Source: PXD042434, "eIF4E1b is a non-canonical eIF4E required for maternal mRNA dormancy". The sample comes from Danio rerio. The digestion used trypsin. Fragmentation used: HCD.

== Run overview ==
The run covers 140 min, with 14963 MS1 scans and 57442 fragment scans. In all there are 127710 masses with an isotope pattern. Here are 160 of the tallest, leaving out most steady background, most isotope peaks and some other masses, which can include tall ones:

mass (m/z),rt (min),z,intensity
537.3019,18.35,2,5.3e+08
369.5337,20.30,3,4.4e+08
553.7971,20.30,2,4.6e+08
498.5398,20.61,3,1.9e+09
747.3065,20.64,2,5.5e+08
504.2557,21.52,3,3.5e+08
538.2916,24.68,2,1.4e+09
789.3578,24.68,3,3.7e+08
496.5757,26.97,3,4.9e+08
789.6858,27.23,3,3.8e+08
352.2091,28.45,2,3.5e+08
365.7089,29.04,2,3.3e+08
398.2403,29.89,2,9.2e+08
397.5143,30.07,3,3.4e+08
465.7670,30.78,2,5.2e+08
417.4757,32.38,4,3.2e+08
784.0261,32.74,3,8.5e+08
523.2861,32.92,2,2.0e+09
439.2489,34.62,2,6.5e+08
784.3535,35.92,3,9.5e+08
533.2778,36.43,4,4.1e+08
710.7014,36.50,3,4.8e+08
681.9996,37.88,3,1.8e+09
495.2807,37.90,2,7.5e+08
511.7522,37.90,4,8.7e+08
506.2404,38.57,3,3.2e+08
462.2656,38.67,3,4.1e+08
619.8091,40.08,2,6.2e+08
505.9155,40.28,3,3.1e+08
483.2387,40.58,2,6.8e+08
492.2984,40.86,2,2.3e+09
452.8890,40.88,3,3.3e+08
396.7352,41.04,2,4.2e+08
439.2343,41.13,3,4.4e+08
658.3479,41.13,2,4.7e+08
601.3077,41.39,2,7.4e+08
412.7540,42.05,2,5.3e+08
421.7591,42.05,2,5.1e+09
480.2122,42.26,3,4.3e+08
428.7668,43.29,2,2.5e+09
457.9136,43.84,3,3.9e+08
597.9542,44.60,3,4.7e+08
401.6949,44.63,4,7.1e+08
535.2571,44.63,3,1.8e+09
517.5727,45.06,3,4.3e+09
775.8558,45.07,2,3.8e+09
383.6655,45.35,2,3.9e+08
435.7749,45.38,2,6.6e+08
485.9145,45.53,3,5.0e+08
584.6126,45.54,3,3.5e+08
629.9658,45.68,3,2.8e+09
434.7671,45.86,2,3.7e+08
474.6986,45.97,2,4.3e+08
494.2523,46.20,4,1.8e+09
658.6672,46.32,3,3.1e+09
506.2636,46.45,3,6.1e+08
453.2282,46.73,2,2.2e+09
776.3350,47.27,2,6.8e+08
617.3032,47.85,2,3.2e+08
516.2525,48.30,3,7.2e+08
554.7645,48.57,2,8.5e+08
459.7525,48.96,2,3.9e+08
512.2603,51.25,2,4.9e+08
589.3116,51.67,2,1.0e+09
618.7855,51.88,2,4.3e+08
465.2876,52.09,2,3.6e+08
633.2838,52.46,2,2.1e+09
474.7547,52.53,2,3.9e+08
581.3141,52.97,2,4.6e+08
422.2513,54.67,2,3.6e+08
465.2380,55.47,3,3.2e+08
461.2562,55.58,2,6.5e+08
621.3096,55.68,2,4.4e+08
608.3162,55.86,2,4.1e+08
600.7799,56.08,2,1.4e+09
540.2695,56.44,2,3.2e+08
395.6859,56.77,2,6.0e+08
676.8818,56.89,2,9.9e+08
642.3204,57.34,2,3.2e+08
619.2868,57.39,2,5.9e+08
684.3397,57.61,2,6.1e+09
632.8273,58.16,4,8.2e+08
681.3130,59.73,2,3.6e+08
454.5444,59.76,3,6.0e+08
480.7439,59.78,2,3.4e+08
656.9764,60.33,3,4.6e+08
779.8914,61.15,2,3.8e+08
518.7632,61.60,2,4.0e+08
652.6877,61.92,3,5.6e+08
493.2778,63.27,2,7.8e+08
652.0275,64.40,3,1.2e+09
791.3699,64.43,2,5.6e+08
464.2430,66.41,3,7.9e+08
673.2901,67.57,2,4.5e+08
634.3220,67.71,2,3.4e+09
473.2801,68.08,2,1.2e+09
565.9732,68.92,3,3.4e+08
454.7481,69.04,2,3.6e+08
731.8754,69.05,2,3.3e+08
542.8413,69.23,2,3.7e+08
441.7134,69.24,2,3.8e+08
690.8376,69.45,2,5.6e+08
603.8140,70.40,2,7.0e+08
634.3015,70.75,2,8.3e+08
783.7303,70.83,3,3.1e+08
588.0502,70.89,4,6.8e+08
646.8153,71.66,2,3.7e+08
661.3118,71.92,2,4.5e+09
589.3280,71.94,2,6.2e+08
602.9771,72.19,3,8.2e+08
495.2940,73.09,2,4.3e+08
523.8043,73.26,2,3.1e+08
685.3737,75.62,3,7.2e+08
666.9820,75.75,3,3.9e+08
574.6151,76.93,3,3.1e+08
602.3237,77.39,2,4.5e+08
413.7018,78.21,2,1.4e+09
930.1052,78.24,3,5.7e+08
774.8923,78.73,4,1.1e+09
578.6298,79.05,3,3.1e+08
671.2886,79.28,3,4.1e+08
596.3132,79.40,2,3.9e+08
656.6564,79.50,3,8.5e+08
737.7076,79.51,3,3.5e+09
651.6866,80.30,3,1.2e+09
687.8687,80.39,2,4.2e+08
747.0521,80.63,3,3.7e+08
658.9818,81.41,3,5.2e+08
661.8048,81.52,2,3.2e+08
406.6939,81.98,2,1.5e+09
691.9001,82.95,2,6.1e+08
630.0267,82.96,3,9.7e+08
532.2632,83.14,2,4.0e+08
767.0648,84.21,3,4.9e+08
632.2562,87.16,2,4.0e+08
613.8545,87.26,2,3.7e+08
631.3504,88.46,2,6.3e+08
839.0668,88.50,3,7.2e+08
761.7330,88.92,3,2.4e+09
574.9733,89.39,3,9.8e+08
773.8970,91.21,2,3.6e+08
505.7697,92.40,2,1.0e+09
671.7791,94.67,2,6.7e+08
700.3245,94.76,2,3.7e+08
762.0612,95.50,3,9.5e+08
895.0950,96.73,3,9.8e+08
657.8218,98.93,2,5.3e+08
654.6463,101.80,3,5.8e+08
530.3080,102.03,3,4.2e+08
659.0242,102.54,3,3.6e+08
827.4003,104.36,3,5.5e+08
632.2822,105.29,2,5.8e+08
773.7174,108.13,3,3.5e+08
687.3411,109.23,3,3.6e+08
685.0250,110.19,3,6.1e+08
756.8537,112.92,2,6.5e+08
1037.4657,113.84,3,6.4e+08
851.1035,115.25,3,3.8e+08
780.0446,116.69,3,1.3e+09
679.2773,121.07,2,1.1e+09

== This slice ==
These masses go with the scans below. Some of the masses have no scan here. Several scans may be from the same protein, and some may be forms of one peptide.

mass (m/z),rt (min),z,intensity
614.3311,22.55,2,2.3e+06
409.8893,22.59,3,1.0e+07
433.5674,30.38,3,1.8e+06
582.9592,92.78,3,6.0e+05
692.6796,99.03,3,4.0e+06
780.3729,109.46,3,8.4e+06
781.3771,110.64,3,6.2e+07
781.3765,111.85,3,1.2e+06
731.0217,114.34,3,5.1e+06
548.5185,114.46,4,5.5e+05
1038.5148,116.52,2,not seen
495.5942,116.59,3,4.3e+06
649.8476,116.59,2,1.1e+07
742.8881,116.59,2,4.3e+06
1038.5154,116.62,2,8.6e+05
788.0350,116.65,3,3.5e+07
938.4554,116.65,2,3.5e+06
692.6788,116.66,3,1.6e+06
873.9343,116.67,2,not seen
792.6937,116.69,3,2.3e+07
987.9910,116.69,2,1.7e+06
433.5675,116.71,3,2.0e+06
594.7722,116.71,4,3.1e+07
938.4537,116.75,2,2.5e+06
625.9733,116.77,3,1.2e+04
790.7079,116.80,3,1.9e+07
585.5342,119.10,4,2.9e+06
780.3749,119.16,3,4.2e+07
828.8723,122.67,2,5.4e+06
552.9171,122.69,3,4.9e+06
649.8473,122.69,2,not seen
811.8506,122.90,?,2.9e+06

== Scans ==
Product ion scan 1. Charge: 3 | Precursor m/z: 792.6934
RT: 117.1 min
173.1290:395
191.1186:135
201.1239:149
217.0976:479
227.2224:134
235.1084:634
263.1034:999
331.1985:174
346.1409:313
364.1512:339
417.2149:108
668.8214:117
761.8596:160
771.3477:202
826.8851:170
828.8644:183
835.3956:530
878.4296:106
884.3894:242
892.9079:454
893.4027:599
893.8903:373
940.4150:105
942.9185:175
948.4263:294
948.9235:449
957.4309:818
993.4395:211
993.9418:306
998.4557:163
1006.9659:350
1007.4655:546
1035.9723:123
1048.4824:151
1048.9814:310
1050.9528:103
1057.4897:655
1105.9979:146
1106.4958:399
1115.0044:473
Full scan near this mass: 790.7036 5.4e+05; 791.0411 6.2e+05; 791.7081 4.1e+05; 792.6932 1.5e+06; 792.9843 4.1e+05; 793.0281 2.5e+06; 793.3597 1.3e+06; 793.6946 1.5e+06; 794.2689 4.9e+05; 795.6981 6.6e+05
Interpretation: not identified

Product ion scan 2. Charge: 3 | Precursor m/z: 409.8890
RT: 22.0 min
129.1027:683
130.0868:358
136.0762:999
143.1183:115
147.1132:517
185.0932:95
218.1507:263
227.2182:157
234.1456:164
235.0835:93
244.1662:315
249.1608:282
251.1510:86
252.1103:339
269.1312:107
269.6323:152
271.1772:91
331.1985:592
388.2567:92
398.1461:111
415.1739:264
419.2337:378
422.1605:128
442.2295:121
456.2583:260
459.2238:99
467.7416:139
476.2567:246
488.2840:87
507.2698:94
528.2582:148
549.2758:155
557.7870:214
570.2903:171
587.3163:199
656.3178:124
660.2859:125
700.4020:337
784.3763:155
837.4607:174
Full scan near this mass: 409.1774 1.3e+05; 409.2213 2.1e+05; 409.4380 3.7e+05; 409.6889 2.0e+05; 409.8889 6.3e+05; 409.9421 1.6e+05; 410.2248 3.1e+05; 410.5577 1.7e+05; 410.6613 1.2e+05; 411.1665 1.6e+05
Interpretation: LYNHIQQPSK
Estimated confidence: 99%
Interpreted peaks:
136.0762,immonium Y
129.1027,y1-H2O
331.1985,y3
147.1132,y1
419.2337,y7++
130.0868,y1-NH3
252.1103,internal-NH
700.4020,y6
249.1608,a2
415.1739,internal-YNH
476.2567,y8++
557.7870,y9++
587.3163,y5
837.4607,y7
570.2903,y5-NH3
234.1456,y2
549.2758,y9-NH3++
528.2582,b4
467.7416,y8-NH3++
442.2295,y4-NH3
185.0932,internal-PS
507.2698,internal-HIQQ
251.1510,internal-HI

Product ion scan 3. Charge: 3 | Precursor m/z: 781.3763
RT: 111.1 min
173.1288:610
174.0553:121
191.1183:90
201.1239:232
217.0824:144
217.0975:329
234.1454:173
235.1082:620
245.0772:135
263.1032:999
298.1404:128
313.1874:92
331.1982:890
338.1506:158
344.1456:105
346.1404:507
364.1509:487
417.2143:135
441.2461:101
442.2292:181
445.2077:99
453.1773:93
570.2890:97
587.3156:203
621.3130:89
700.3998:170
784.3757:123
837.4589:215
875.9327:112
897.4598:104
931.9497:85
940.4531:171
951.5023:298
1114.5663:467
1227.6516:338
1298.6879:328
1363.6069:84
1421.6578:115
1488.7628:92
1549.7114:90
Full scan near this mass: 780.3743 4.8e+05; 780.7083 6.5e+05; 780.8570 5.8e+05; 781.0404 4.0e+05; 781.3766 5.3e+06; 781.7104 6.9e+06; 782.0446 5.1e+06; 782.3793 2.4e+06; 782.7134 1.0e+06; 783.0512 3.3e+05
Compared with scan 2, the neutral mass is about 1114.46 Da heavier. Shared peaks include scan 2's y2, y3, y5, y6 and y7.
Interpretation: FDTVEDFW(kyn)ALYNHIQQPSK
Estimated confidence: 90%
Interpreted peaks:
263.1032,b2
331.1982,y3
235.1082,a2
173.1288,internal-TV-CO
346.1404,b3-H2O
364.1509,b3
1114.5663,y9
1227.6516,y10
1298.6879,y11
951.5023,y8
201.1239,internal-TV
837.4589,y7
587.3156,y5
442.2292,y4-NH3
234.1454,y2
940.4531,y15++
700.3998,y6
338.1506,internal-FW(kyn)
217.0824,internal-DT
245.0772,internal-ED
875.9327,y14++
344.1456,internal-VED
441.2461,y4-H2O
445.2077,b4-H2O
570.2890,y5-NH3
453.1773,internal-DFW(kyn)
1488.7628,y12
313.1874,y3-H2O
931.9497,y15-NH3++

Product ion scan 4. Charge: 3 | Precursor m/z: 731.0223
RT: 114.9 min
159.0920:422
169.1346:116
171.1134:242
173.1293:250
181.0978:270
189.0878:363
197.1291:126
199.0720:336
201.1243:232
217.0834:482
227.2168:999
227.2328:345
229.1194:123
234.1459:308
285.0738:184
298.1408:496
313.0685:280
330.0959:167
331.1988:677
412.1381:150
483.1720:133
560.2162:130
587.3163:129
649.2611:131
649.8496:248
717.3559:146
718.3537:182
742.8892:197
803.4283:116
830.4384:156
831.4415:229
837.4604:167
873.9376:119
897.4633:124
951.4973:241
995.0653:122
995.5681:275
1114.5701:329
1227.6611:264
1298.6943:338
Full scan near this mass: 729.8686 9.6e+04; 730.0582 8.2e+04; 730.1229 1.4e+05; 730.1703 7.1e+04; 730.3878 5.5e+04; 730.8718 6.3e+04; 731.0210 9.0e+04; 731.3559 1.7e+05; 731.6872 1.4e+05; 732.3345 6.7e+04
Compared with scan 2, the neutral mass is about 963.40 Da heavier. The peaks in common include that scan's y2, y3, y5 and y7.
Interpretation: DTVEDFWALYNHIQQPSK
Estimated confidence: 99%
Interpreted peaks:
331.1988,y3
298.1408,b3-H2O
217.0834,b2
159.0920,immonium W
189.0878,a2
1298.6943,y11
199.0720,b2-H2O
1114.5701,y9
234.1459,y2
1227.6611,y10
173.1293,internal-TV-CO
649.8496,y11++
951.4973,y8
201.1243,internal-TV
742.8892,y12++
837.4604,y7
560.2162,b5
587.3163,y5
229.1194,internal-VE
873.9376,y14++

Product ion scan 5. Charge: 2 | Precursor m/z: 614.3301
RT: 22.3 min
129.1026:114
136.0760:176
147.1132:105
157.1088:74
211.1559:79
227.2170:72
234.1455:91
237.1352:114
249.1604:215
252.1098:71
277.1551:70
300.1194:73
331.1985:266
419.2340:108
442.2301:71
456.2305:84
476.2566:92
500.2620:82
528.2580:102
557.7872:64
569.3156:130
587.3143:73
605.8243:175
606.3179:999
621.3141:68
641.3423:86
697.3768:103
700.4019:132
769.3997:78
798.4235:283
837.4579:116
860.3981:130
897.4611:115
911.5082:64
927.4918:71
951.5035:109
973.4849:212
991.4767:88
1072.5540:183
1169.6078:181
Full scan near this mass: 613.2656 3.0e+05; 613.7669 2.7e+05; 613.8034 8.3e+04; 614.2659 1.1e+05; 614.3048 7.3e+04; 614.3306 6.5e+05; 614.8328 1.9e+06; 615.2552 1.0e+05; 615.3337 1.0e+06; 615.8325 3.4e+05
Same neutral mass as scan 2, in a different charge state and at about the same time. Shared peaks include that scan's y2, y3, y5, y6, y7, y7++, y8++ and y9++.
Interpretation: LYNHIQQPSK
Estimated confidence: 99%
Interpreted peaks:
331.1985,y3
249.1604,a2
136.0760,immonium Y
700.4019,y6
837.4579,y7
897.4611,b7
129.1026,y1-H2O
951.5035,y8
419.2340,y7++
147.1132,y1
528.2580,b4
476.2566,y8++
234.1455,y2
641.3423,b5
500.2620,a4
769.3997,b6
587.3143,y5
252.1098,internal-NH
442.2301,y4-NH3
277.1551,b2
557.7872,y9++

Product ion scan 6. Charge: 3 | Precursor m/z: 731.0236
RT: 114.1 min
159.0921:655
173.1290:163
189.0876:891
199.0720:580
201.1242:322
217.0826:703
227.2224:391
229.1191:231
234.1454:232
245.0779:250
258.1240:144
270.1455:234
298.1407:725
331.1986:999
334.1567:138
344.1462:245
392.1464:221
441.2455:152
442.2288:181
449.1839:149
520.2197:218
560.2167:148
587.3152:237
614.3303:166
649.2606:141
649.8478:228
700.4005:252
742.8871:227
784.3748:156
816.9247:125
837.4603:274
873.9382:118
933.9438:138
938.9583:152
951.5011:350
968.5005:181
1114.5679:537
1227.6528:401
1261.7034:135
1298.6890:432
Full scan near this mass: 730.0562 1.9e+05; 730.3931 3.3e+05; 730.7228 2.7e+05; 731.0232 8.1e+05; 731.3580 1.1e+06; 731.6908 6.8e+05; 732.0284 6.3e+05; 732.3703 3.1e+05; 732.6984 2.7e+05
Same precursor as scan 4. The peaks in common include that scan's y7, y8, y9, y10, y11, y11++, y12++ and y14++.
Interpretation: DTVEDFWALYNHIQQPSK
Estimated confidence: 99%
Interpreted peaks:
331.1986,y3
189.0876,a2
298.1407,b3-H2O
217.0826,b2
159.0921,immonium W
199.0720,b2-H2O
1114.5679,y9
1298.6890,y11
1227.6528,y10
951.5011,y8
201.1242,internal-TV
837.4603,y7
700.4005,y6
245.0779,internal-ED
344.1462,internal-VED
587.3152,y5
234.1454,y2
229.1191,internal-VE
649.8478,y11++
742.8871,y12++
392.1464,internal-EDF
520.2197,internal-DFWA
442.2288,y4-NH3
614.3303,y10++
173.1290,internal-TV-CO
441.2455,y4-H2O
449.1839,internal-DFW
560.2167,b5
258.1240,internal-WA
334.1567,internal-FW
873.9382,y14++

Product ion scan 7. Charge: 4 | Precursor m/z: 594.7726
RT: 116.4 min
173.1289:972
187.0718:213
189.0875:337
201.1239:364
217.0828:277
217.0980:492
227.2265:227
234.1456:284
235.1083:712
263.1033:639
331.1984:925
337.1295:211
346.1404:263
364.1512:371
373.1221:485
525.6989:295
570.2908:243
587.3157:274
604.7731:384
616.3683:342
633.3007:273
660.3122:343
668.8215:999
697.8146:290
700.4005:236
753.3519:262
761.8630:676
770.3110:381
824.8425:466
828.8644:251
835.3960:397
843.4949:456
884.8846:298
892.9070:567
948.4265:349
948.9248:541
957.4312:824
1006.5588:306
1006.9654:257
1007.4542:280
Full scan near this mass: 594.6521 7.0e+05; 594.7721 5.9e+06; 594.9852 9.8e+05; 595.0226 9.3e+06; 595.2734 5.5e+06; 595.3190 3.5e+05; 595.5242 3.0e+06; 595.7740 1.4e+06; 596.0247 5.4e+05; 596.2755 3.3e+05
Interpretation: no confident match

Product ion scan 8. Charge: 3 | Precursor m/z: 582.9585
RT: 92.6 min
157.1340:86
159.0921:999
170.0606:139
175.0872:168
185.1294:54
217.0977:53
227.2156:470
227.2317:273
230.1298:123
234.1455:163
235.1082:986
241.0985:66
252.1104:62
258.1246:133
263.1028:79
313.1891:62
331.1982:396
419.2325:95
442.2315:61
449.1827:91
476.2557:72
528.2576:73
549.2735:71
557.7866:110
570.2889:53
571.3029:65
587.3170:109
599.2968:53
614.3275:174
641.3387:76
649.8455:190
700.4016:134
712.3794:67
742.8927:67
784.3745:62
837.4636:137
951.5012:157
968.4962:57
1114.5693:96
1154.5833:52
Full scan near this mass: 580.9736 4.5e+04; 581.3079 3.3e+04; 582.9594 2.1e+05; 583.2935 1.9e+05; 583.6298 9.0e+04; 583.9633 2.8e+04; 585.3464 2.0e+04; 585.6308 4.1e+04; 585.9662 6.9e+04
Against scan 4, the neutral mass is about 444.19 Da lighter. The peaks in common include scan 4's y2, y3, y5, y7, y8, y9, y11++ and y12++.
Interpretation: DFWALYNHIQQPSK
Estimated confidence: 99%
Interpreted peaks:
159.0921,immonium W
235.1082,a2
331.1982,y3
649.8455,y11++
614.3275,y10++
234.1455,y2
951.5012,y8
837.4636,y7
700.4016,y6
258.1246,internal-WA
230.1298,y4++
557.7866,y9++
587.3170,y5
1114.5693,y9
419.2325,y7++
449.1827,b3
157.1340,internal-AL-CO
263.1028,b2
641.3387,y11-NH3++
528.2576,internal-LYNH
476.2557,y8++
549.2735,y9-NH3++
742.8927,y12++
313.1891,y3-H2O
252.1104,internal-NH
442.2315,y4-NH3
185.1294,internal-AL
570.2889,y5-NH3

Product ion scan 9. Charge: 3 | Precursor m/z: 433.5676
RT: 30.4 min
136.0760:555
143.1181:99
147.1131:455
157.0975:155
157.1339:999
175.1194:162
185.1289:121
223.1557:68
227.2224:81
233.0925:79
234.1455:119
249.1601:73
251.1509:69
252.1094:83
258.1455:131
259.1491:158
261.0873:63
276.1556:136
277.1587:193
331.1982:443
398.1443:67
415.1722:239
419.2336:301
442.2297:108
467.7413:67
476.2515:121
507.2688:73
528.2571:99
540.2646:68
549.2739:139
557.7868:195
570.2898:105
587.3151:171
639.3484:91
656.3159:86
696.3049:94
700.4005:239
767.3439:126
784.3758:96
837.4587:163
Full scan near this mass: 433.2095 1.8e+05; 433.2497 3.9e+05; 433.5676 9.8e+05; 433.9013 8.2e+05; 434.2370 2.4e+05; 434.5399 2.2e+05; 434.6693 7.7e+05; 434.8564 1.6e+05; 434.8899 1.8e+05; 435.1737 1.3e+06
Compared with scan 5, this peptide measures about 71.04 Da heavier. The peaks in common include scan 5's y2, y3, y5, y6, y7, y7++, y8++ and y9++.
Interpretation: ALYNHIQQPSK
Estimated confidence: 99%
Interpreted peaks:
157.1339,a2
136.0760,immonium Y
147.1131,y1
331.1982,y3
419.2336,y7++
415.1722,internal-YNH
700.4005,y6
557.7868,y9++
587.3151,y5
837.4587,y7
157.0975,y3-H2O++
549.2739,y9-NH3++
476.2515,y8++
185.1289,b2
234.1455,y2
442.2297,y4-NH3
570.2898,y5-NH3
528.2571,internal-LYNH
252.1094,internal-NH
507.2688,internal-HIQQ
251.1509,internal-HI
223.1557,internal-HI-CO
467.7413,y8-NH3++

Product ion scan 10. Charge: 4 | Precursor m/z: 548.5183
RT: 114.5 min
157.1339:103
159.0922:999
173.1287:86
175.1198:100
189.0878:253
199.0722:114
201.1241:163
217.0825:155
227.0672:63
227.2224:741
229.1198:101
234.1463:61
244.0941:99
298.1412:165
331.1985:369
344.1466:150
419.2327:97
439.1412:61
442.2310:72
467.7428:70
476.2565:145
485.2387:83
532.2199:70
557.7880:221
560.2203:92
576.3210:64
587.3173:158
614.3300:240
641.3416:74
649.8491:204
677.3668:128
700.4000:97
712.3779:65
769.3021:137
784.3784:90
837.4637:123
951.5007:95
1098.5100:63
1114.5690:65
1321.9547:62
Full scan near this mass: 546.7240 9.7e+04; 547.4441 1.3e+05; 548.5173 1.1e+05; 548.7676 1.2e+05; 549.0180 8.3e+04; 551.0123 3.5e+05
The same neutral mass as scan 4, in a different charge state and at about the same time. Shared peaks include that scan's b5, y2, y3, y5, y7, y8, y9 and y11++.
Interpretation: DTVEDFWALYNHIQQPSK
Estimated confidence: 99%
Interpreted peaks:
159.0922,immonium W
331.1985,y3
189.0878,a2
614.3300,y10++
557.7880,y9++
649.8491,y11++
298.1412,b3-H2O
201.1241,internal-TV
587.3173,y5
217.0825,b2
344.1466,internal-VED
476.2565,y8++
837.4637,y7
199.0722,b2-H2O
229.1198,internal-VE
700.4000,y6
419.2327,y7++
951.5007,y8
560.2203,b5
173.1287,internal-TV-CO
641.3416,y11-NH3++
442.2310,y4-NH3
467.7428,y8-NH3++
1114.5690,y9
234.1463,y2

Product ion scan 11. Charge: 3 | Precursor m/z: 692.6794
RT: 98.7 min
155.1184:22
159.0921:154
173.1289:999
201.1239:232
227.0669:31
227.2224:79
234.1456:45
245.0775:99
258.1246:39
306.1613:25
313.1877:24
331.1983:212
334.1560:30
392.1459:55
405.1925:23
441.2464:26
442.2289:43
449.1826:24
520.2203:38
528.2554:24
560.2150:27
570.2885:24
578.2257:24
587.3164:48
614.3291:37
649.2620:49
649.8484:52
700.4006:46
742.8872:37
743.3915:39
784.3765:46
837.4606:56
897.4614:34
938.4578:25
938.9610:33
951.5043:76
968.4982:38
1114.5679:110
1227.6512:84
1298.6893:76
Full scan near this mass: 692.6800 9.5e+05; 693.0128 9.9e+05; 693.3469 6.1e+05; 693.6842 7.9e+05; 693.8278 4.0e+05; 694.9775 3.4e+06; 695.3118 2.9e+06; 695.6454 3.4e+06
Against scan 10, this peptide measures about 115.03 Da lighter. The peaks in common include that scan's y3, y5, y6, y7, y8, y9, y10++ and y11++.
Interpretation: TVEDFWALYNHIQQPSK
Estimated confidence: 99%
Interpreted peaks:
173.1289,a2
201.1239,b2
331.1983,y3
159.0921,immonium W
1114.5679,y9
245.0775,internal-ED
1227.6512,y10
951.5043,y8
1298.6893,y11
837.4606,y7
392.1459,internal-EDF
649.8484,y11++
587.3164,y5
700.4006,y6
234.1456,y2
442.2289,y4-NH3
743.3915,y12++ 13C
258.1246,internal-WA
520.2203,internal-DFWA
614.3291,y10++
742.8872,y12++
938.9610,y15++ 13C
227.0669,internal-ED-H2O
334.1560,internal-FW
441.2464,y4-H2O
306.1613,internal-FW-CO
938.4578,y15++
313.1877,y3-H2O
449.1826,internal-DFW
528.2554,internal-LYNH
578.2257,internal-EDFW
570.2885,y5-NH3
405.1925,internal-FWA

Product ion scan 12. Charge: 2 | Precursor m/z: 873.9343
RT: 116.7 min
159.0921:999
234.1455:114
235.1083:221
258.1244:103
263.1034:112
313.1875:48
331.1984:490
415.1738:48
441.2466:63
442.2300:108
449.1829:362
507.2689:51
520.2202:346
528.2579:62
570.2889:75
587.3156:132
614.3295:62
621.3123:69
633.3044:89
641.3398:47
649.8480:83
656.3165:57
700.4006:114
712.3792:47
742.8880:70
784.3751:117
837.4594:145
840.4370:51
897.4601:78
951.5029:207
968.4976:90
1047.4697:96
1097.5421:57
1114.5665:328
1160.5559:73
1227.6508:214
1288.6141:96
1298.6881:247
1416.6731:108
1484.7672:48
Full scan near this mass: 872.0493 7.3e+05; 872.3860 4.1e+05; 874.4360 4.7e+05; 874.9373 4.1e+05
Same neutral mass as scan 8, in a different charge state, but 24 min later. The peaks in common include scan 8's y5, y6, y7, y8, y9, y10++, y11++ and y12++.
Interpretation: DFWALYNHIQQPSK
Estimated confidence: 99%
Interpreted peaks:
159.0921,immonium W
331.1984,y3
449.1829,b3
520.2202,b4
1114.5665,y9
1298.6881,y11
235.1083,a2
1227.6508,y10
951.5029,y8
837.4594,y7
587.3156,y5
700.4006,y6
234.1455,y2
263.1034,b2
1416.6731,b11
442.2300,y4-NH3
258.1244,internal-WA
1047.4697,b8
1288.6141,b10
633.3044,b5
649.8480,y11++
570.2889,y5-NH3
1160.5559,b9
742.8880,y12++
441.2466,y4-H2O
614.3295,y10++
528.2579,internal-LYNH
1097.5421,y9-NH3
507.2689,internal-HIQQ
415.1738,internal-YNH
1484.7672,y12
313.1875,y3-H2O
641.3398,y11-NH3++

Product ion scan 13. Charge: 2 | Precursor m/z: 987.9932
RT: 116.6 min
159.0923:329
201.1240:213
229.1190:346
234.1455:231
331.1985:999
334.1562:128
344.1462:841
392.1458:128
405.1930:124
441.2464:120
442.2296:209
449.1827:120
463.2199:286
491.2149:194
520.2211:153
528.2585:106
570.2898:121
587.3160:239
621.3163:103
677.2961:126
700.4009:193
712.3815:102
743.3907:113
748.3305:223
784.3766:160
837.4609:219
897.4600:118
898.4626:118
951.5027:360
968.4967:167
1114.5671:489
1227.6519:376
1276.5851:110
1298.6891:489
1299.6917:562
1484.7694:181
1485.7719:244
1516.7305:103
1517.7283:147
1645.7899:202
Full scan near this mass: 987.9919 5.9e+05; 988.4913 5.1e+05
Against scan 11, this peptide measures about 101.04 Da lighter. The peaks in common include scan 11's y3, y5, y6, y7, y8, y9, y10 and y11.
Interpretation: VEDFWALYNHIQQPSK
Estimated confidence: 99%
Interpreted peaks:
331.1985,y3
344.1462,b3
1299.6917,y11 13C
1114.5671,y9
1298.6891,y11
1227.6519,y10
951.5027,y8
229.1190,b2
159.0923,immonium W
463.2199,a4
1485.7719,y12 13C
587.3160,y5
234.1455,y2
748.3305,b6
837.4609,y7
201.1240,a2
442.2296,y4-NH3
491.2149,b4
700.4009,y6
1484.7694,y12
520.2211,internal-DFWA
1517.7283,b12 13C
334.1562,internal-FW
392.1458,internal-EDF
677.2961,b5
405.1930,internal-FWA
570.2898,y5-NH3
449.1827,internal-DFW
441.2464,y4-H2O
528.2585,internal-LYNH
1516.7305,b12

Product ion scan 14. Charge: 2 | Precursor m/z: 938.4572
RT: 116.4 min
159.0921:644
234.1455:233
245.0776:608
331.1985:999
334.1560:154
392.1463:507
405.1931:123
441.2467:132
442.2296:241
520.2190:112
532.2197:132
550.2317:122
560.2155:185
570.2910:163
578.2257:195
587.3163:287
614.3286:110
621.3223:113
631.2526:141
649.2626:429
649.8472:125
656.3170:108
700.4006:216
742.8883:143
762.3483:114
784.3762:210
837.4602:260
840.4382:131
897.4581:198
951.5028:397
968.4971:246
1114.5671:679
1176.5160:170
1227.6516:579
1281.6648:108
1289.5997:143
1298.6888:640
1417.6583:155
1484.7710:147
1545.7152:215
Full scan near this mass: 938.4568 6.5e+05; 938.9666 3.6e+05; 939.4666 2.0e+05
Relative to scan 13, this peptide measures about 99.07 Da lighter. Shared peaks include scan 13's y5, y6, y7, y8, y9, y10, y11 and y12. Shifted by that mass: that scan's b3 to 245.0776 (b2 here), b4 to 392.1463 (b3 here), b5 to 578.2257 (b4 here), b6 to 649.2626 (b5 here), b12 to 1417.6583 (b11 here).
Interpretation: EDFWALYNHIQQPSK
Estimated confidence: 99%
Interpreted peaks:
331.1985,y3
1114.5671,y9
159.0921,immonium W
1298.6888,y11
245.0776,b2
1227.6516,y10
392.1463,b3
649.2626,b5
951.5028,y8
587.3163,y5
837.4602,y7
442.2296,y4-NH3
234.1455,y2
700.4006,y6
1545.7152,b12
578.2257,b4
560.2155,b4-H2O
1176.5160,b9
570.2910,y5-NH3
1417.6583,b11
334.1560,internal-FW
1484.7710,y12
742.8883,y12++
1289.5997,b10
631.2526,b5-H2O
441.2467,y4-H2O
649.8472,y11++
405.1931,internal-FWA
550.2317,a4
762.3483,b6
520.2190,internal-DFWA
614.3286,y10++
1281.6648,y11-NH3

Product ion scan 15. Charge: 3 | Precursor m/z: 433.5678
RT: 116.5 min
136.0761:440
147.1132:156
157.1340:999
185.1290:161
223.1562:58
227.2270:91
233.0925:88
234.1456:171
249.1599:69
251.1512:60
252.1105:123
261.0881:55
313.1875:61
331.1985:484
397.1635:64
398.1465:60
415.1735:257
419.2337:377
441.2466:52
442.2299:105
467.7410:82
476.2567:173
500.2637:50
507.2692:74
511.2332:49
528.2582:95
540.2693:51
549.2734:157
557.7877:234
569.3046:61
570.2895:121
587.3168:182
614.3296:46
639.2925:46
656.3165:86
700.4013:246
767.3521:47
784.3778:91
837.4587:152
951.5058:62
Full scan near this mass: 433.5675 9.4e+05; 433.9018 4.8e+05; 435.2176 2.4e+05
The same precursor as scan 9, but 86 min later. Shared peaks include scan 9's y2, y3, y5, y6, y7, y7++, y8++ and y9++.
Interpretation: ALYNHIQQPSK
Estimated confidence: 99%
Interpreted peaks:
157.1340,a2
331.1985,y3
136.0761,immonium Y
419.2337,y7++
415.1735,internal-YNH
700.4013,y6
557.7877,y9++
587.3168,y5
476.2567,y8++
234.1456,y2
185.1290,b2
549.2734,y9-NH3++
147.1132,y1
837.4587,y7
252.1105,internal-NH
570.2895,y5-NH3
442.2299,y4-NH3
528.2582,internal-LYNH
467.7410,y8-NH3++
507.2692,internal-HIQQ
951.5058,y8
313.1875,y3-H2O
569.3046,y5-H2O
251.1512,internal-HI
223.1562,internal-HI-CO
441.2466,y4-H2O
614.3296,y10++

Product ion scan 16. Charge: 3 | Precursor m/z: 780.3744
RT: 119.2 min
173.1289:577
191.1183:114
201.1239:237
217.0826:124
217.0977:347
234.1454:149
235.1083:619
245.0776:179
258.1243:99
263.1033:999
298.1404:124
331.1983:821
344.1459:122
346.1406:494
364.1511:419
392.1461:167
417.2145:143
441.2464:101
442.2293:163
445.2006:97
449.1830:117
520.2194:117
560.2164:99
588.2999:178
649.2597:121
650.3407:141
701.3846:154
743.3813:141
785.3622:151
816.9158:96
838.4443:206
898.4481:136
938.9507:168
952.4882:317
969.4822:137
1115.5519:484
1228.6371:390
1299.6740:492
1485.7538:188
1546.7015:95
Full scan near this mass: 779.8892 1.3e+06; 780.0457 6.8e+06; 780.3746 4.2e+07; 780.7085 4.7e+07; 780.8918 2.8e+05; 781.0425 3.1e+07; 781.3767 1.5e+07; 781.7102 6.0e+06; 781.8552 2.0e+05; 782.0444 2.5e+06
Relative to scan 3, this peptide measures about 3.01 Da lighter. Recurring here: scan 3's b2, b3, y2 and y3. Shifted by that mass, divided by the ion's charge: that scan's y12 to 1485.7538, y15++ to 938.9507.
Interpretation: FDTVEDFWALYNHIQ(deam)QPSK
Estimated confidence: 90%
Next best: FDTVEDFWALYNHIQQ(deam)PSK (10%)
Interpreted peaks for the leading candidate:
263.1033,b2
331.1983,y3
235.1083,a2
173.1289,internal-TV-CO
346.1406,b3-H2O
1299.6740,y11
1115.5519,y9
364.1511,b3
1228.6371,y10
952.4882,y8
201.1239,internal-TV
838.4443,y7
1485.7538,y12
245.0776,internal-ED
588.2999,y5
938.9507,y15++
392.1461,internal-EDF
442.2293,y4-NH3
701.3846,y6
234.1454,y2
743.3813,y12++
650.3407,y11++
217.0826,internal-DT
344.1459,internal-VED
449.1830,internal-DFW
520.2194,internal-DFWA
441.2464,y4-H2O
258.1243,internal-WA
816.9158,y13++

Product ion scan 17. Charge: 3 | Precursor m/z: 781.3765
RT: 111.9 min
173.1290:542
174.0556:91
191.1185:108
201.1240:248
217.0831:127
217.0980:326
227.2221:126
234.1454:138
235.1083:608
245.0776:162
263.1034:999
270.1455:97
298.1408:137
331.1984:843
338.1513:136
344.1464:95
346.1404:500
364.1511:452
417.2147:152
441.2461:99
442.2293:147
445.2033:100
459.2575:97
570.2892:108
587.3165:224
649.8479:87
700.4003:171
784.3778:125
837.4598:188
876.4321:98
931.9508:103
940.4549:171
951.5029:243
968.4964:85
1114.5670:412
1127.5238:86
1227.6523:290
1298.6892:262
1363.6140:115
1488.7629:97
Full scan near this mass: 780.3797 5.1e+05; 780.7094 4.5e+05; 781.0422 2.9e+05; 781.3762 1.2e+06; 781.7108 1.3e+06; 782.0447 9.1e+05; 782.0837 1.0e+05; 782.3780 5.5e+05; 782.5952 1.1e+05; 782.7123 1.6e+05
Same precursor as scan 3. The peaks in common include scan 3's y6, y7, y8, y9, y10, y11, y12 and y15++.
Interpretation: FDTVEDFW(kyn)ALYNHIQQPSK
Estimated confidence: 90%
Interpreted peaks:
263.1034,b2
331.1984,y3
235.1083,a2
173.1290,internal-TV-CO
346.1404,b3-H2O
364.1511,b3
1114.5670,y9
1227.6523,y10
1298.6892,y11
201.1240,internal-TV
951.5029,y8
587.3165,y5
837.4598,y7
700.4003,y6
940.4549,y15++
245.0776,internal-ED
442.2293,y4-NH3
234.1454,y2
338.1513,internal-FW(kyn)
217.0831,internal-DT
570.2892,y5-NH3
441.2461,y4-H2O
1488.7629,y12
459.2575,y4
344.1464,internal-VED
649.8479,y11++

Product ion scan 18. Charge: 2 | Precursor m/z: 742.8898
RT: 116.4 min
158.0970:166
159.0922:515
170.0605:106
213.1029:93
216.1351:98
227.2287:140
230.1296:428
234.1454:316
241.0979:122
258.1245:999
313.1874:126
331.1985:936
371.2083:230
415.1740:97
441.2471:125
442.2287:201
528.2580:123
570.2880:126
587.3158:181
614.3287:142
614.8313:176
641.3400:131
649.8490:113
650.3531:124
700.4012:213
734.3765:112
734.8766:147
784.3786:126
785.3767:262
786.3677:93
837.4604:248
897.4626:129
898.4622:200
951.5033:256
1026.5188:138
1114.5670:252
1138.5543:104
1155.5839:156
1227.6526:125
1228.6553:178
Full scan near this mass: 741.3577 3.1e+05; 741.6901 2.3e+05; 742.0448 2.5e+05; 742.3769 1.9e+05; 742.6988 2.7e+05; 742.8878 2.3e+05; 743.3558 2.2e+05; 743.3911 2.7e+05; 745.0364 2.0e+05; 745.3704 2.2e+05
Compared with scan 15, the neutral mass is about 186.08 Da heavier. Shared peaks include scan 15's y2, y3, y5, y6, y7, y8 and y10++. Moved by the same mass: scan 15's b2 to 371.2083 (b3 here).
Interpretation: WALYNHIQQPSK
Estimated confidence: 99%
Interpreted peaks:
258.1245,b2
331.1985,y3
159.0922,immonium W
230.1296,a2
234.1454,y2
785.3767,b6
951.5033,y8
1114.5670,y9
837.4604,y7
371.2083,b3
700.4012,y6
442.2287,y4-NH3
898.4622,b7
587.3158,y5
1228.6553,y10 13C
614.8313,y10++ 13C
734.8766,precursor-NH3++ 13C
614.3287,y10++
1026.5188,b8
641.3400,y11-NH3++
570.2880,y5-NH3
313.1874,y3-H2O
441.2471,y4-H2O
1227.6526,y10
650.3531,y11++ 13C
528.2580,internal-LYNH
649.8490,y11++
734.3765,precursor-NH3++
216.1351,y2-H2O
415.1740,internal-YNH

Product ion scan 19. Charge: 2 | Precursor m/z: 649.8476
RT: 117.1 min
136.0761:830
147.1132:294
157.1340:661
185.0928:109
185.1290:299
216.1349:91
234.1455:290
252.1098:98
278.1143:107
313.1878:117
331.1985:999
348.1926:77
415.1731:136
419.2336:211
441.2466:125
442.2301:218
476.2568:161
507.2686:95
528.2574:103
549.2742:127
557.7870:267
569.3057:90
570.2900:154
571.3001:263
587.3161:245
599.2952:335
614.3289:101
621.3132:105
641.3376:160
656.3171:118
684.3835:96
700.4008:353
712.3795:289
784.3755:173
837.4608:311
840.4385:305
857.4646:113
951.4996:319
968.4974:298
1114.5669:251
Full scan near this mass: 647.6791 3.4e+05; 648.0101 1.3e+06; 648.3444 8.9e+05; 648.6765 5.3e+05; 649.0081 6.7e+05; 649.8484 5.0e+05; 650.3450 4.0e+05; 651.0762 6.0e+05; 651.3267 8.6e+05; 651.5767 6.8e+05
Same neutral mass as scan 9, at another charge, but 87 min later. The peaks in common include that scan's y2, y3, y5, y6, y7, y7++, y8++ and y9++.
Interpretation: ALYNHIQQPSK
Estimated confidence: 99%
Interpreted peaks:
331.1985,y3
136.0761,immonium Y
157.1340,a2
700.4008,y6
599.2952,b5
951.4996,y8
837.4608,y7
840.4385,b7
185.1290,b2
968.4974,b8
147.1132,y1
234.1455,y2
712.3795,b6
557.7870,y9++
571.3001,a5
1114.5669,y9
587.3161,y5
442.2301,y4-NH3
419.2336,y7++
476.2568,y8++
641.3376,precursor-NH3++
570.2900,y5-NH3
415.1731,internal-YNH
549.2742,y9-NH3++
441.2466,y4-H2O
313.1878,y3-H2O
185.0928,internal-PS
278.1143,internal-YN
528.2574,internal-LYNH
614.3289,y10++
252.1098,internal-NH
684.3835,a6
507.2686,internal-HIQQ
216.1349,y2-H2O
569.3057,y5-H2O
348.1926,b3

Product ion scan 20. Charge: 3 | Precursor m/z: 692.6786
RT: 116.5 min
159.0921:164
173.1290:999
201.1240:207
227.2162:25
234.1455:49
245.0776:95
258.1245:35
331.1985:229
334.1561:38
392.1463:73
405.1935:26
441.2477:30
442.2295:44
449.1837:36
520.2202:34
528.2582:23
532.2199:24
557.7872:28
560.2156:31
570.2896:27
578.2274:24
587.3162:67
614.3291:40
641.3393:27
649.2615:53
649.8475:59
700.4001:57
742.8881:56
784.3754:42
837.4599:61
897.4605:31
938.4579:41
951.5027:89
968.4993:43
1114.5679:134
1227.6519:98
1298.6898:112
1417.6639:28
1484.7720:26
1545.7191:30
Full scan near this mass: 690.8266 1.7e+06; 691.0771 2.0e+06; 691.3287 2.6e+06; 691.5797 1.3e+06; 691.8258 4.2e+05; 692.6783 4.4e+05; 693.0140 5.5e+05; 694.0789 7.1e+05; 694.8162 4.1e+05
The same precursor as scan 11, but 18 min later. Shared peaks include scan 11's y8, y9, y10, y10++, y11, y11++, y12++ and y15++.
Interpretation: TVEDFWALYNHIQQPSK
Estimated confidence: 99%
Interpreted peaks:
173.1290,a2
331.1985,y3
201.1240,b2
159.0921,immonium W
1114.5679,y9
1298.6898,y11
1227.6519,y10
245.0776,internal-ED
951.5027,y8
392.1463,internal-EDF
587.3162,y5
837.4599,y7
649.8475,y11++
700.4001,y6
742.8881,y12++
234.1455,y2
442.2295,y4-NH3
938.4579,y15++
614.3291,y10++
334.1561,internal-FW
449.1837,internal-DFW
258.1245,internal-WA
520.2202,internal-DFWA
441.2477,y4-H2O
557.7872,y9++
641.3393,y11-NH3++
570.2896,y5-NH3
405.1935,internal-FWA
1484.7720,y12
578.2274,internal-EDFW
528.2582,internal-LYNH

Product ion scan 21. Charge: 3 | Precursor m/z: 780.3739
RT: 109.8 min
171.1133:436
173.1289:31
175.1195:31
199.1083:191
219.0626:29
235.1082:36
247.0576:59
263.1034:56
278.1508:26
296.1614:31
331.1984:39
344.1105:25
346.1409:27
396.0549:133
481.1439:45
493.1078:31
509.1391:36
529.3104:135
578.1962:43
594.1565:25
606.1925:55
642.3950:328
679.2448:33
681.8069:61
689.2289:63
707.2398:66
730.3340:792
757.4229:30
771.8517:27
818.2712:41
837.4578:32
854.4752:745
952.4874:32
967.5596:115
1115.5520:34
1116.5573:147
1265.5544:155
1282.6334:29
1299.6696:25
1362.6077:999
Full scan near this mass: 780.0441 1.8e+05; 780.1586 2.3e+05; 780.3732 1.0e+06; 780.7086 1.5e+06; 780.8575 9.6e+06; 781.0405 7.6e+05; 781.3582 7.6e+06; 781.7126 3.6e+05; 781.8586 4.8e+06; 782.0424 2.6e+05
Same precursor as scan 16, but 9 min earlier. A modification may sit on another residue here, which would move the fragments between the two sites. Shared peaks include that scan's b2, y3, y8, y9 and y11.
Interpretation: FDTVEDFWALYN(deam)HIQQPSK
Estimated confidence: 85%
Next best: none of these (15%)
Interpreted peaks:
263.1034,b2
331.1984,y3
235.1082,a2
1115.5520,y9
952.4874,y8
837.4578,y7
346.1409,b3-H2O
1299.6696,y11

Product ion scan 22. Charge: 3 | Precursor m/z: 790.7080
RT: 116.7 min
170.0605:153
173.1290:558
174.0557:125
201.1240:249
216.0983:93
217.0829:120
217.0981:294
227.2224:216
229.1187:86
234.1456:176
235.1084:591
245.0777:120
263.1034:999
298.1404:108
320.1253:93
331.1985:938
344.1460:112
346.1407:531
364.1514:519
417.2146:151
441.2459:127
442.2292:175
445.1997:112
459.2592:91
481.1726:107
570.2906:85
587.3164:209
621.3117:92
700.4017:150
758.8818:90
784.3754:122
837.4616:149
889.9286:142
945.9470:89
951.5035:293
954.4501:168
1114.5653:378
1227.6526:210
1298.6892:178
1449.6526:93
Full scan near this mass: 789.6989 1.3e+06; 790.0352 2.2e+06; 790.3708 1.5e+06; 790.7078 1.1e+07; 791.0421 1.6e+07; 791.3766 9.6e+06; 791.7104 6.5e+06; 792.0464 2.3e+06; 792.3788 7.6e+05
Against scan 17, this peptide measures about 27.99 Da heavier. The peaks in common include that scan's y4, y5, y6, y7, y8, y9, y10 and y11. Shifted by that mass, divided by the ion's charge: scan 17's y15++ to 954.4501.
Interpretation: FDTVEDFW(diox)ALYNHIQQPSK
Estimated confidence: 90%
Interpreted peaks:
263.1034,b2
331.1985,y3
235.1084,a2
173.1290,internal-TV-CO
346.1407,b3-H2O
364.1514,b3
1114.5653,y9
951.5035,y8
201.1240,internal-TV
1227.6526,y10
587.3164,y5
1298.6892,y11
234.1456,y2
442.2292,y4-NH3
954.4501,y15++
700.4017,y6
837.4616,y7
889.9286,y14++
441.2459,y4-H2O
217.0829,internal-DT
245.0777,internal-ED
344.1460,internal-VED
481.1726,internal-DFW(diox)
459.2592,y4
758.8818,y12++
945.9470,y15-NH3++
229.1187,internal-VE
570.2906,y5-NH3

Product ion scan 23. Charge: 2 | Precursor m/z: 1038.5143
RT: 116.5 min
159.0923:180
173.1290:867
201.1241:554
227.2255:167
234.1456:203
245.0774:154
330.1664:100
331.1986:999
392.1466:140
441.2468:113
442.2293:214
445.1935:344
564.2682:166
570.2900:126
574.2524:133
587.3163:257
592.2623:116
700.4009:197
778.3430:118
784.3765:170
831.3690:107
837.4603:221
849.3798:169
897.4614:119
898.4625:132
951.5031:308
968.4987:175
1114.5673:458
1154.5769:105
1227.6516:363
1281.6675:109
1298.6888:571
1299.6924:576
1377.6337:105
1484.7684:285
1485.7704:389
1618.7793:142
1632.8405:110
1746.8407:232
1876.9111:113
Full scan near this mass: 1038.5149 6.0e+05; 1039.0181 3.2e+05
The same neutral mass as scan 20, at another charge and at about the same time. The peaks in common include scan 20's y5, y6, y7, y8, y9, y10, y11 and y12.
Interpretation: TVEDFWALYNHIQQPSK
Estimated confidence: 99%
Interpreted peaks:
331.1986,y3
173.1290,a2
1299.6924,y11 13C
1298.6888,y11
201.1241,b2
1114.5673,y9
1485.7704,y12 13C
1227.6516,y10
445.1935,b4
951.5031,y8
1484.7684,y12
587.3163,y5
837.4603,y7
442.2293,y4-NH3
234.1456,y2
700.4009,y6
159.0923,immonium W
849.3798,b7
564.2682,a5
245.0774,internal-ED
392.1466,internal-EDF
574.2524,b5-H2O
570.2900,y5-NH3
778.3430,b6
592.2623,b5
441.2468,y4-H2O
1281.6675,y11-NH3
831.3690,b7-H2O
330.1664,b3

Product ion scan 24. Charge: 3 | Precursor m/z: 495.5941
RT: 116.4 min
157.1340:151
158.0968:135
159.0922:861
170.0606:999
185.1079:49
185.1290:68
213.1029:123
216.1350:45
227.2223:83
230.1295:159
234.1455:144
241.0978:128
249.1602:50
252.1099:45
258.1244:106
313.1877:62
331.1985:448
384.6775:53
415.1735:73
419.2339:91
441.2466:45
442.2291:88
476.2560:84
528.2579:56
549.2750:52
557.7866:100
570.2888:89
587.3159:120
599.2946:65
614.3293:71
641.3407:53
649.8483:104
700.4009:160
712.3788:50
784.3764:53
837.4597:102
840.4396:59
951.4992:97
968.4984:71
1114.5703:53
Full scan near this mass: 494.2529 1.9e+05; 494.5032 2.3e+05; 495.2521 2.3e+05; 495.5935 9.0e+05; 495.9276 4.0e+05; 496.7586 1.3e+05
The same neutral mass as scan 18, at another charge and at about the same time. Shared peaks include scan 18's y3, y5, y6, y7, y8, y9, y10++ and y11++.
Interpretation: WALYNHIQQPSK
Estimated confidence: 99%
Interpreted peaks:
159.0922,immonium W
331.1985,y3
700.4009,y6
230.1295,y4++
157.1340,internal-AL-CO
234.1455,y2
587.3159,y5
258.1244,b2
649.8483,y11++
837.4597,y7
557.7866,y9++
951.4992,y8
419.2339,y7++
570.2888,y5-NH3
442.2291,y4-NH3
476.2560,y8++
415.1735,internal-YNH
614.3293,y10++
185.1290,internal-AL
313.1877,y3-H2O
528.2579,internal-LYNH
1114.5703,y9
641.3407,y11-NH3++
384.6775,b6-NH3++
549.2750,y9-NH3++
216.1350,y2-H2O
441.2466,y4-H2O
252.1099,internal-NH

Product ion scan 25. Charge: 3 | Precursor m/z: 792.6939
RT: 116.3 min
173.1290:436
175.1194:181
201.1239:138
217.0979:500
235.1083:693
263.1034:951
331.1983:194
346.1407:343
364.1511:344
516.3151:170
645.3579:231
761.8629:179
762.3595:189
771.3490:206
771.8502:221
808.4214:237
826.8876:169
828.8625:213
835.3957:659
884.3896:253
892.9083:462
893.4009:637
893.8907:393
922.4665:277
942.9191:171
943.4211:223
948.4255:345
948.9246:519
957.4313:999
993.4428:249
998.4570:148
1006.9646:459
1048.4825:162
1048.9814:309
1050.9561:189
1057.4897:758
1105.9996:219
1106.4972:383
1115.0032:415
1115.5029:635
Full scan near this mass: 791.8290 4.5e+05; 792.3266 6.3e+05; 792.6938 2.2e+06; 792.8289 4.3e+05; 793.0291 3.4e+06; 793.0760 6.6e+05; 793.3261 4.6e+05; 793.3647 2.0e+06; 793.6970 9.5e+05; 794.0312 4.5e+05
Interpretation: unidentified

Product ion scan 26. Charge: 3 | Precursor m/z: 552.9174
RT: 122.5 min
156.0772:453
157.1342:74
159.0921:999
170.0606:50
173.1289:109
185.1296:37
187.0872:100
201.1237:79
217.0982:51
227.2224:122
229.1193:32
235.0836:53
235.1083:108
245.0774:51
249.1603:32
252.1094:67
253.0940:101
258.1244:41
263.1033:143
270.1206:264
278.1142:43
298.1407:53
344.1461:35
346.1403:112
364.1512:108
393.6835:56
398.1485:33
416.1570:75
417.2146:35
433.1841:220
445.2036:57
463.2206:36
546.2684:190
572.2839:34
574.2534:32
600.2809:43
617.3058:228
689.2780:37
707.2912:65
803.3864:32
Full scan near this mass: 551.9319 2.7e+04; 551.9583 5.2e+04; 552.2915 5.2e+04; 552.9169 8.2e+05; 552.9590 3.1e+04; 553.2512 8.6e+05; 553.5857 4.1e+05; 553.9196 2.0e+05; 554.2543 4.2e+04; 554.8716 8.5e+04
Relative to scan 21, this peptide measures about 682.37 Da lighter. The peaks in common include scan 21's b2. Shifted by that mass: scan 21's y8 to 270.1206 (y2 here), y9 to 433.1841 (y3 here), y11 to 617.3058 (y5 here).
Interpretation: FDTVEDFWALYNH
Estimated confidence: 99%
Interpreted peaks:
159.0921,immonium W
156.0772,y1
270.1206,y2
617.3058,y5
433.1841,y3
546.2684,y4
263.1033,b2
346.1403,b3-H2O
173.1289,internal-TV-CO
364.1512,b3
235.1083,a2
253.0940,y2-NH3
201.1237,internal-TV
416.1570,y3-NH3
157.1342,internal-AL-CO
252.1094,y2-H2O
707.2912,b6
393.6835,y6-NH3++
217.0982,y3++
245.0774,internal-ED
600.2809,y5-NH3
278.1142,internal-YN
258.1244,internal-WA
185.1296,internal-AL
689.2780,b6-H2O
463.2206,b4
344.1461,internal-VED
574.2534,b5-H2O
803.3864,y6
229.1193,internal-VE

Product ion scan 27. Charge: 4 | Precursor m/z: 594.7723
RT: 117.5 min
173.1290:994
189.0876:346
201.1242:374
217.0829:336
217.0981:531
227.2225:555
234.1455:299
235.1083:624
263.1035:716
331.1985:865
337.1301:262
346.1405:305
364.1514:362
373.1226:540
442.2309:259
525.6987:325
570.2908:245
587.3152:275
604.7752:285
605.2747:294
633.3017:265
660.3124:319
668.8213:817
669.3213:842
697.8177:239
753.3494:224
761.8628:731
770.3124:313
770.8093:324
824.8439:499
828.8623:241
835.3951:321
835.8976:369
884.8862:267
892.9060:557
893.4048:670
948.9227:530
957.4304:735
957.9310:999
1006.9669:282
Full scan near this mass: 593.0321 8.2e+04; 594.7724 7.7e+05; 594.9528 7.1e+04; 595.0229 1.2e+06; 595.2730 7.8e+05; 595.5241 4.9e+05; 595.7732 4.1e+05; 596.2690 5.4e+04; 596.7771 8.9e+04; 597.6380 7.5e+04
Interpretation: none found

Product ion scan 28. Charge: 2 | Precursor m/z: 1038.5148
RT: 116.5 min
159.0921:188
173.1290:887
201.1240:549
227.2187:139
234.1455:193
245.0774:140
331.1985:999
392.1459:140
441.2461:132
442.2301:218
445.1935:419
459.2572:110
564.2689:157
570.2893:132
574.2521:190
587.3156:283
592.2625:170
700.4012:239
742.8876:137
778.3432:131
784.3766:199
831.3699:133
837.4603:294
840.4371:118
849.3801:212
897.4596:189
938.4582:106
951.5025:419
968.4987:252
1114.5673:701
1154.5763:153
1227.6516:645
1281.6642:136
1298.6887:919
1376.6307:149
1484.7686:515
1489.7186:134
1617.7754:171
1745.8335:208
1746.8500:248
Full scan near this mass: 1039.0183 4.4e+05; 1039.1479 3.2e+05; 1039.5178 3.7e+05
Same precursor as scan 23 and at about the same time. Shared peaks include scan 23's y5, y6, y7, y8, y9, y10, y11 and y12.
Interpretation: TVEDFWALYNHIQQPSK
Estimated confidence: 99%
Interpreted peaks:
331.1985,y3
1298.6887,y11
173.1290,a2
1114.5673,y9
1227.6516,y10
201.1240,b2
1484.7686,y12
445.1935,b4
951.5025,y8
837.4603,y7
587.3156,y5
1746.8500,y14
700.4012,y6
442.2301,y4-NH3
849.3801,b7
1745.8335,b14
234.1455,y2
574.2521,b5-H2O
159.0921,immonium W
1617.7754,b13
592.2625,b5
564.2689,a5
1376.6307,b11
392.1459,internal-EDF
245.0774,internal-ED
742.8876,y12++
1281.6642,y11-NH3
1489.7186,b12
831.3699,b7-H2O
441.2461,y4-H2O
570.2893,y5-NH3
778.3432,b6
459.2572,y4
938.4582,y15++

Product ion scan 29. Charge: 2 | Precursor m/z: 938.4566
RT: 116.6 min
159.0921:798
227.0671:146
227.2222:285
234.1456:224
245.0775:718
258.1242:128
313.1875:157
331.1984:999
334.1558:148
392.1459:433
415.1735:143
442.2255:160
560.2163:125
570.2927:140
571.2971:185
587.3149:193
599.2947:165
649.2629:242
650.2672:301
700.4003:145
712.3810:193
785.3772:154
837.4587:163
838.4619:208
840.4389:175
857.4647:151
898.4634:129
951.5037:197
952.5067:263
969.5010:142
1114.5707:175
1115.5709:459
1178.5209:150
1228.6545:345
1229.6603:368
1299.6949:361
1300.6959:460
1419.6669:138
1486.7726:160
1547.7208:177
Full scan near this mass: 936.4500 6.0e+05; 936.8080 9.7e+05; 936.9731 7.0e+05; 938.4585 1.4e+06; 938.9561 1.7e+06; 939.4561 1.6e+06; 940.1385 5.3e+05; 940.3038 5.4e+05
Same precursor as scan 14 and at about the same time. Recurring here: that scan's b5, y2, y3, y5, y6, y7, y8 and y9.
Interpretation: EDFWALYNHIQQPSK
Estimated confidence: 99%
Interpreted peaks:
331.1984,y3
159.0921,immonium W
245.0775,b2
392.1459,b3
649.2629,b5
234.1456,y2
951.5037,y8
587.3149,y5
1114.5707,y9
837.4587,y7
313.1875,y3-H2O
334.1558,internal-FW
227.0671,b2-H2O
700.4003,y6
415.1735,internal-YNH
570.2927,y5-NH3
258.1242,internal-WA
560.2163,b4-H2O

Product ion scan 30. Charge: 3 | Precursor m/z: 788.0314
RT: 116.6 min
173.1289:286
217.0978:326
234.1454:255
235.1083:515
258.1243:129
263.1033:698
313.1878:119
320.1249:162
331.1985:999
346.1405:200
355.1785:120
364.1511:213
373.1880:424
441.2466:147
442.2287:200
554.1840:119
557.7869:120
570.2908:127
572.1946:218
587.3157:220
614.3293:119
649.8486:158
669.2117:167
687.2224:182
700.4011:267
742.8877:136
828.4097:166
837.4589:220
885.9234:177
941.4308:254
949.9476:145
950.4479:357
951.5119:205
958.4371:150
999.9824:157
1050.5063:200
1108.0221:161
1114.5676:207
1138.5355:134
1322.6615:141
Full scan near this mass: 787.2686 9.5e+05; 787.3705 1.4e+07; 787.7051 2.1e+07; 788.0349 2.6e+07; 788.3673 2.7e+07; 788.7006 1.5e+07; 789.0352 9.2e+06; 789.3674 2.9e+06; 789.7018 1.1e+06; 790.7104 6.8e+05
Compared with scan 22, this peptide measures about 8.03 Da lighter. Shared peaks include scan 22's b3, y2, y3, y5, y6, y7, y8 and y9. Shifted by that mass, divided by the ion's charge: scan 22's y14++ to 885.9234.
Interpretation: FDTVEDFWALYNHIQQPSK and an aluminium ion in place of three protons (+23.958 Da), position not fixed by the fragments
Estimated confidence: 90%
Interpreted peaks:
331.1985,y3
263.1033,b2
235.1083,a2
700.4011,y6
234.1454,y2
941.4308,y15-H2O++
587.3157,y5
837.4589,y7
364.1511,b3
1114.5676,y9
951.5119,y8
346.1405,b3-H2O
442.2287,y4-NH3
885.9234,y14++
649.8486,y11++
441.2466,y4-H2O
742.8877,y12++
258.1243,internal-WA
570.2908,y5-NH3
557.7869,y9++
614.3293,y10++
313.1878,y3-H2O

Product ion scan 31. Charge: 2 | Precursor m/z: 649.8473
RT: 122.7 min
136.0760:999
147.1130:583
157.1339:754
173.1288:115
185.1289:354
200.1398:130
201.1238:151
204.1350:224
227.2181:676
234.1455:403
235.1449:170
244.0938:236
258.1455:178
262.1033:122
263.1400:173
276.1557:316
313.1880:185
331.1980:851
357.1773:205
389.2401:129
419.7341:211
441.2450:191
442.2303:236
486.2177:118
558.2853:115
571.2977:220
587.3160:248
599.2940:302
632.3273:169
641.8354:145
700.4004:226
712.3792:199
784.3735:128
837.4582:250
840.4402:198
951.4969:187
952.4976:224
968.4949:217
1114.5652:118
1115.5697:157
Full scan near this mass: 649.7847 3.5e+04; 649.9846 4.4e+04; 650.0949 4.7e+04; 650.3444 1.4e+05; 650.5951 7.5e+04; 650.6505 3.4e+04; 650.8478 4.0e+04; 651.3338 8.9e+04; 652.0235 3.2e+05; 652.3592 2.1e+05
The same precursor as scan 19, but 6 min later. The peaks in common include scan 19's y1, y2, y3, y5, y6, y7, y8 and y9.
Interpretation: ALYNHIQQPSK
Estimated confidence: 99%
Interpreted peaks:
136.0760,immonium Y
331.1980,y3
157.1339,a2
147.1130,y1
234.1455,y2
185.1289,b2
599.2940,b5
837.4582,y7
587.3160,y5
442.2303,y4-NH3
700.4004,y6
952.4976,y8 13C
571.2977,a5
968.4949,b8
712.3792,b6
840.4402,b7
441.2450,y4-H2O
951.4969,y8
313.1880,y3-H2O
1115.5697,y9 13C
1114.5652,y9

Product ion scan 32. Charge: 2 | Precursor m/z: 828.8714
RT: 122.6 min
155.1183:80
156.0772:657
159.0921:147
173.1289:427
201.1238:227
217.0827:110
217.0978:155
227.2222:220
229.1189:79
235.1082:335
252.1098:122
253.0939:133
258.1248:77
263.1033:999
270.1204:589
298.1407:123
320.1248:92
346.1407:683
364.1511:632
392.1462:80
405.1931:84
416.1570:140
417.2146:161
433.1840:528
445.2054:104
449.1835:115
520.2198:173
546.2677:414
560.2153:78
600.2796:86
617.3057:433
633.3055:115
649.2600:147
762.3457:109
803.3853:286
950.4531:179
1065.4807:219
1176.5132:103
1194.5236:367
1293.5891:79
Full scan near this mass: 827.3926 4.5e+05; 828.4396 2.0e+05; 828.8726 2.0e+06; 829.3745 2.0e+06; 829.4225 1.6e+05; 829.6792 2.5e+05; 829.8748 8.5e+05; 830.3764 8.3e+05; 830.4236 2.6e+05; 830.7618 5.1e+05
Same neutral mass as scan 26, in a different charge state and at about the same time. The peaks in common include scan 26's b2, b3, y1, y2, y3, y4, y5 and y6.
Interpretation: FDTVEDFWALYNH
Estimated confidence: 99%
Interpreted peaks:
263.1033,b2
346.1407,b3-H2O
156.0772,y1
364.1511,b3
270.1204,y2
433.1840,y3
617.3057,y5
173.1289,internal-TV-CO
546.2677,y4
1194.5236,y9
235.1082,a2
803.3853,y6
201.1238,internal-TV
1065.4807,y8
950.4531,y7
520.2198,internal-DFWA
159.0921,immonium W
416.1570,y3-NH3
253.0939,y2-NH3
252.1098,y2-H2O
449.1835,internal-DFW
217.0827,internal-DT
445.2054,b4-H2O
1176.5132,y9-H2O
600.2796,y5-NH3
405.1931,internal-FWA
392.1462,internal-EDF
229.1189,internal-VE
1293.5891,y10
258.1248,internal-WA

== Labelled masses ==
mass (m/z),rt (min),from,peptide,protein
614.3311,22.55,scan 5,LYNHIQQPSK,eif4e1c
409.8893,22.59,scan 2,LYNHIQQPSK,eif4e1c
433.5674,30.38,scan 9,ALYNHIQQPSK,eif4e1c
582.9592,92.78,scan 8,DFWALYNHIQQPSK,eif4e1c
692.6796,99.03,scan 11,TVEDFWALYNHIQQPSK,eif4e1c
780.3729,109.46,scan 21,FDTVEDFWALYN(deam)HIQQPSK,eif4e1c
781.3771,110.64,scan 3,FDTVEDFW(kyn)ALYNHIQQPSK,eif4e1c
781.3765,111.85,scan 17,FDTVEDFW(kyn)ALYNHIQQPSK,eif4e1c
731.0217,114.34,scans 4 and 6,DTVEDFWALYNHIQQPSK,eif4e1c
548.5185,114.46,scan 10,DTVEDFWALYNHIQQPSK,eif4e1c
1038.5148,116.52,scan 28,TVEDFWALYNHIQQPSK,eif4e1c
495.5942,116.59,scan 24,WALYNHIQQPSK,eif4e1c
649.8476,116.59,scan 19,ALYNHIQQPSK,eif4e1c
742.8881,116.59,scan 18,WALYNHIQQPSK,eif4e1c
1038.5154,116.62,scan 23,TVEDFWALYNHIQQPSK,eif4e1c
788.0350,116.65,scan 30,FDTVEDFWALYNHIQQPSK + an aluminium ion in place of three protons (+23.958 Da) (site open),eif4e1c
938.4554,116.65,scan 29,EDFWALYNHIQQPSK,eif4e1c
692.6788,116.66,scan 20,TVEDFWALYNHIQQPSK,eif4e1c
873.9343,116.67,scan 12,DFWALYNHIQQPSK,eif4e1c
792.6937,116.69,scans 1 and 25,not assigned,-
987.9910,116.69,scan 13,VEDFWALYNHIQQPSK,eif4e1c
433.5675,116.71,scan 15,ALYNHIQQPSK,eif4e1c
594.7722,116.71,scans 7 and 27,not assigned,-
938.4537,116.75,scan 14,EDFWALYNHIQQPSK,eif4e1c
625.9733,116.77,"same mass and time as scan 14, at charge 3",EDFWALYNHIQQPSK,eif4e1c
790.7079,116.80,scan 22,FDTVEDFW(diox)ALYNHIQQPSK,eif4e1c
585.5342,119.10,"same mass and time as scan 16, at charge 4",FDTVEDFWALYNHIQ(deam)QPSK (site uncertain),eif4e1c
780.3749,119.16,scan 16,FDTVEDFWALYNHIQ(deam)QPSK (site uncertain),eif4e1c
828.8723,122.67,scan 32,FDTVEDFWALYNH,eif4e1c
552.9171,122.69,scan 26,FDTVEDFWALYNH,eif4e1c
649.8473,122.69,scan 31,ALYNHIQQPSK,eif4e1c
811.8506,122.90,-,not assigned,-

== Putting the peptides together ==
- Scans 2, 3, 4, 5, 6, 8, 9, 10, 11, 12, 13, 14, 15, 16, 17, 18, 19, 20, 21, 22, 23, 24, 26, 28, 29, 30, 31 and 32: 10 peptides of Eukaryotic translation initiation factor 4E family member 1c isoform X1 (eif4e1c, A0AC58H109). These scans cover residues 79-97 of its 264 residues.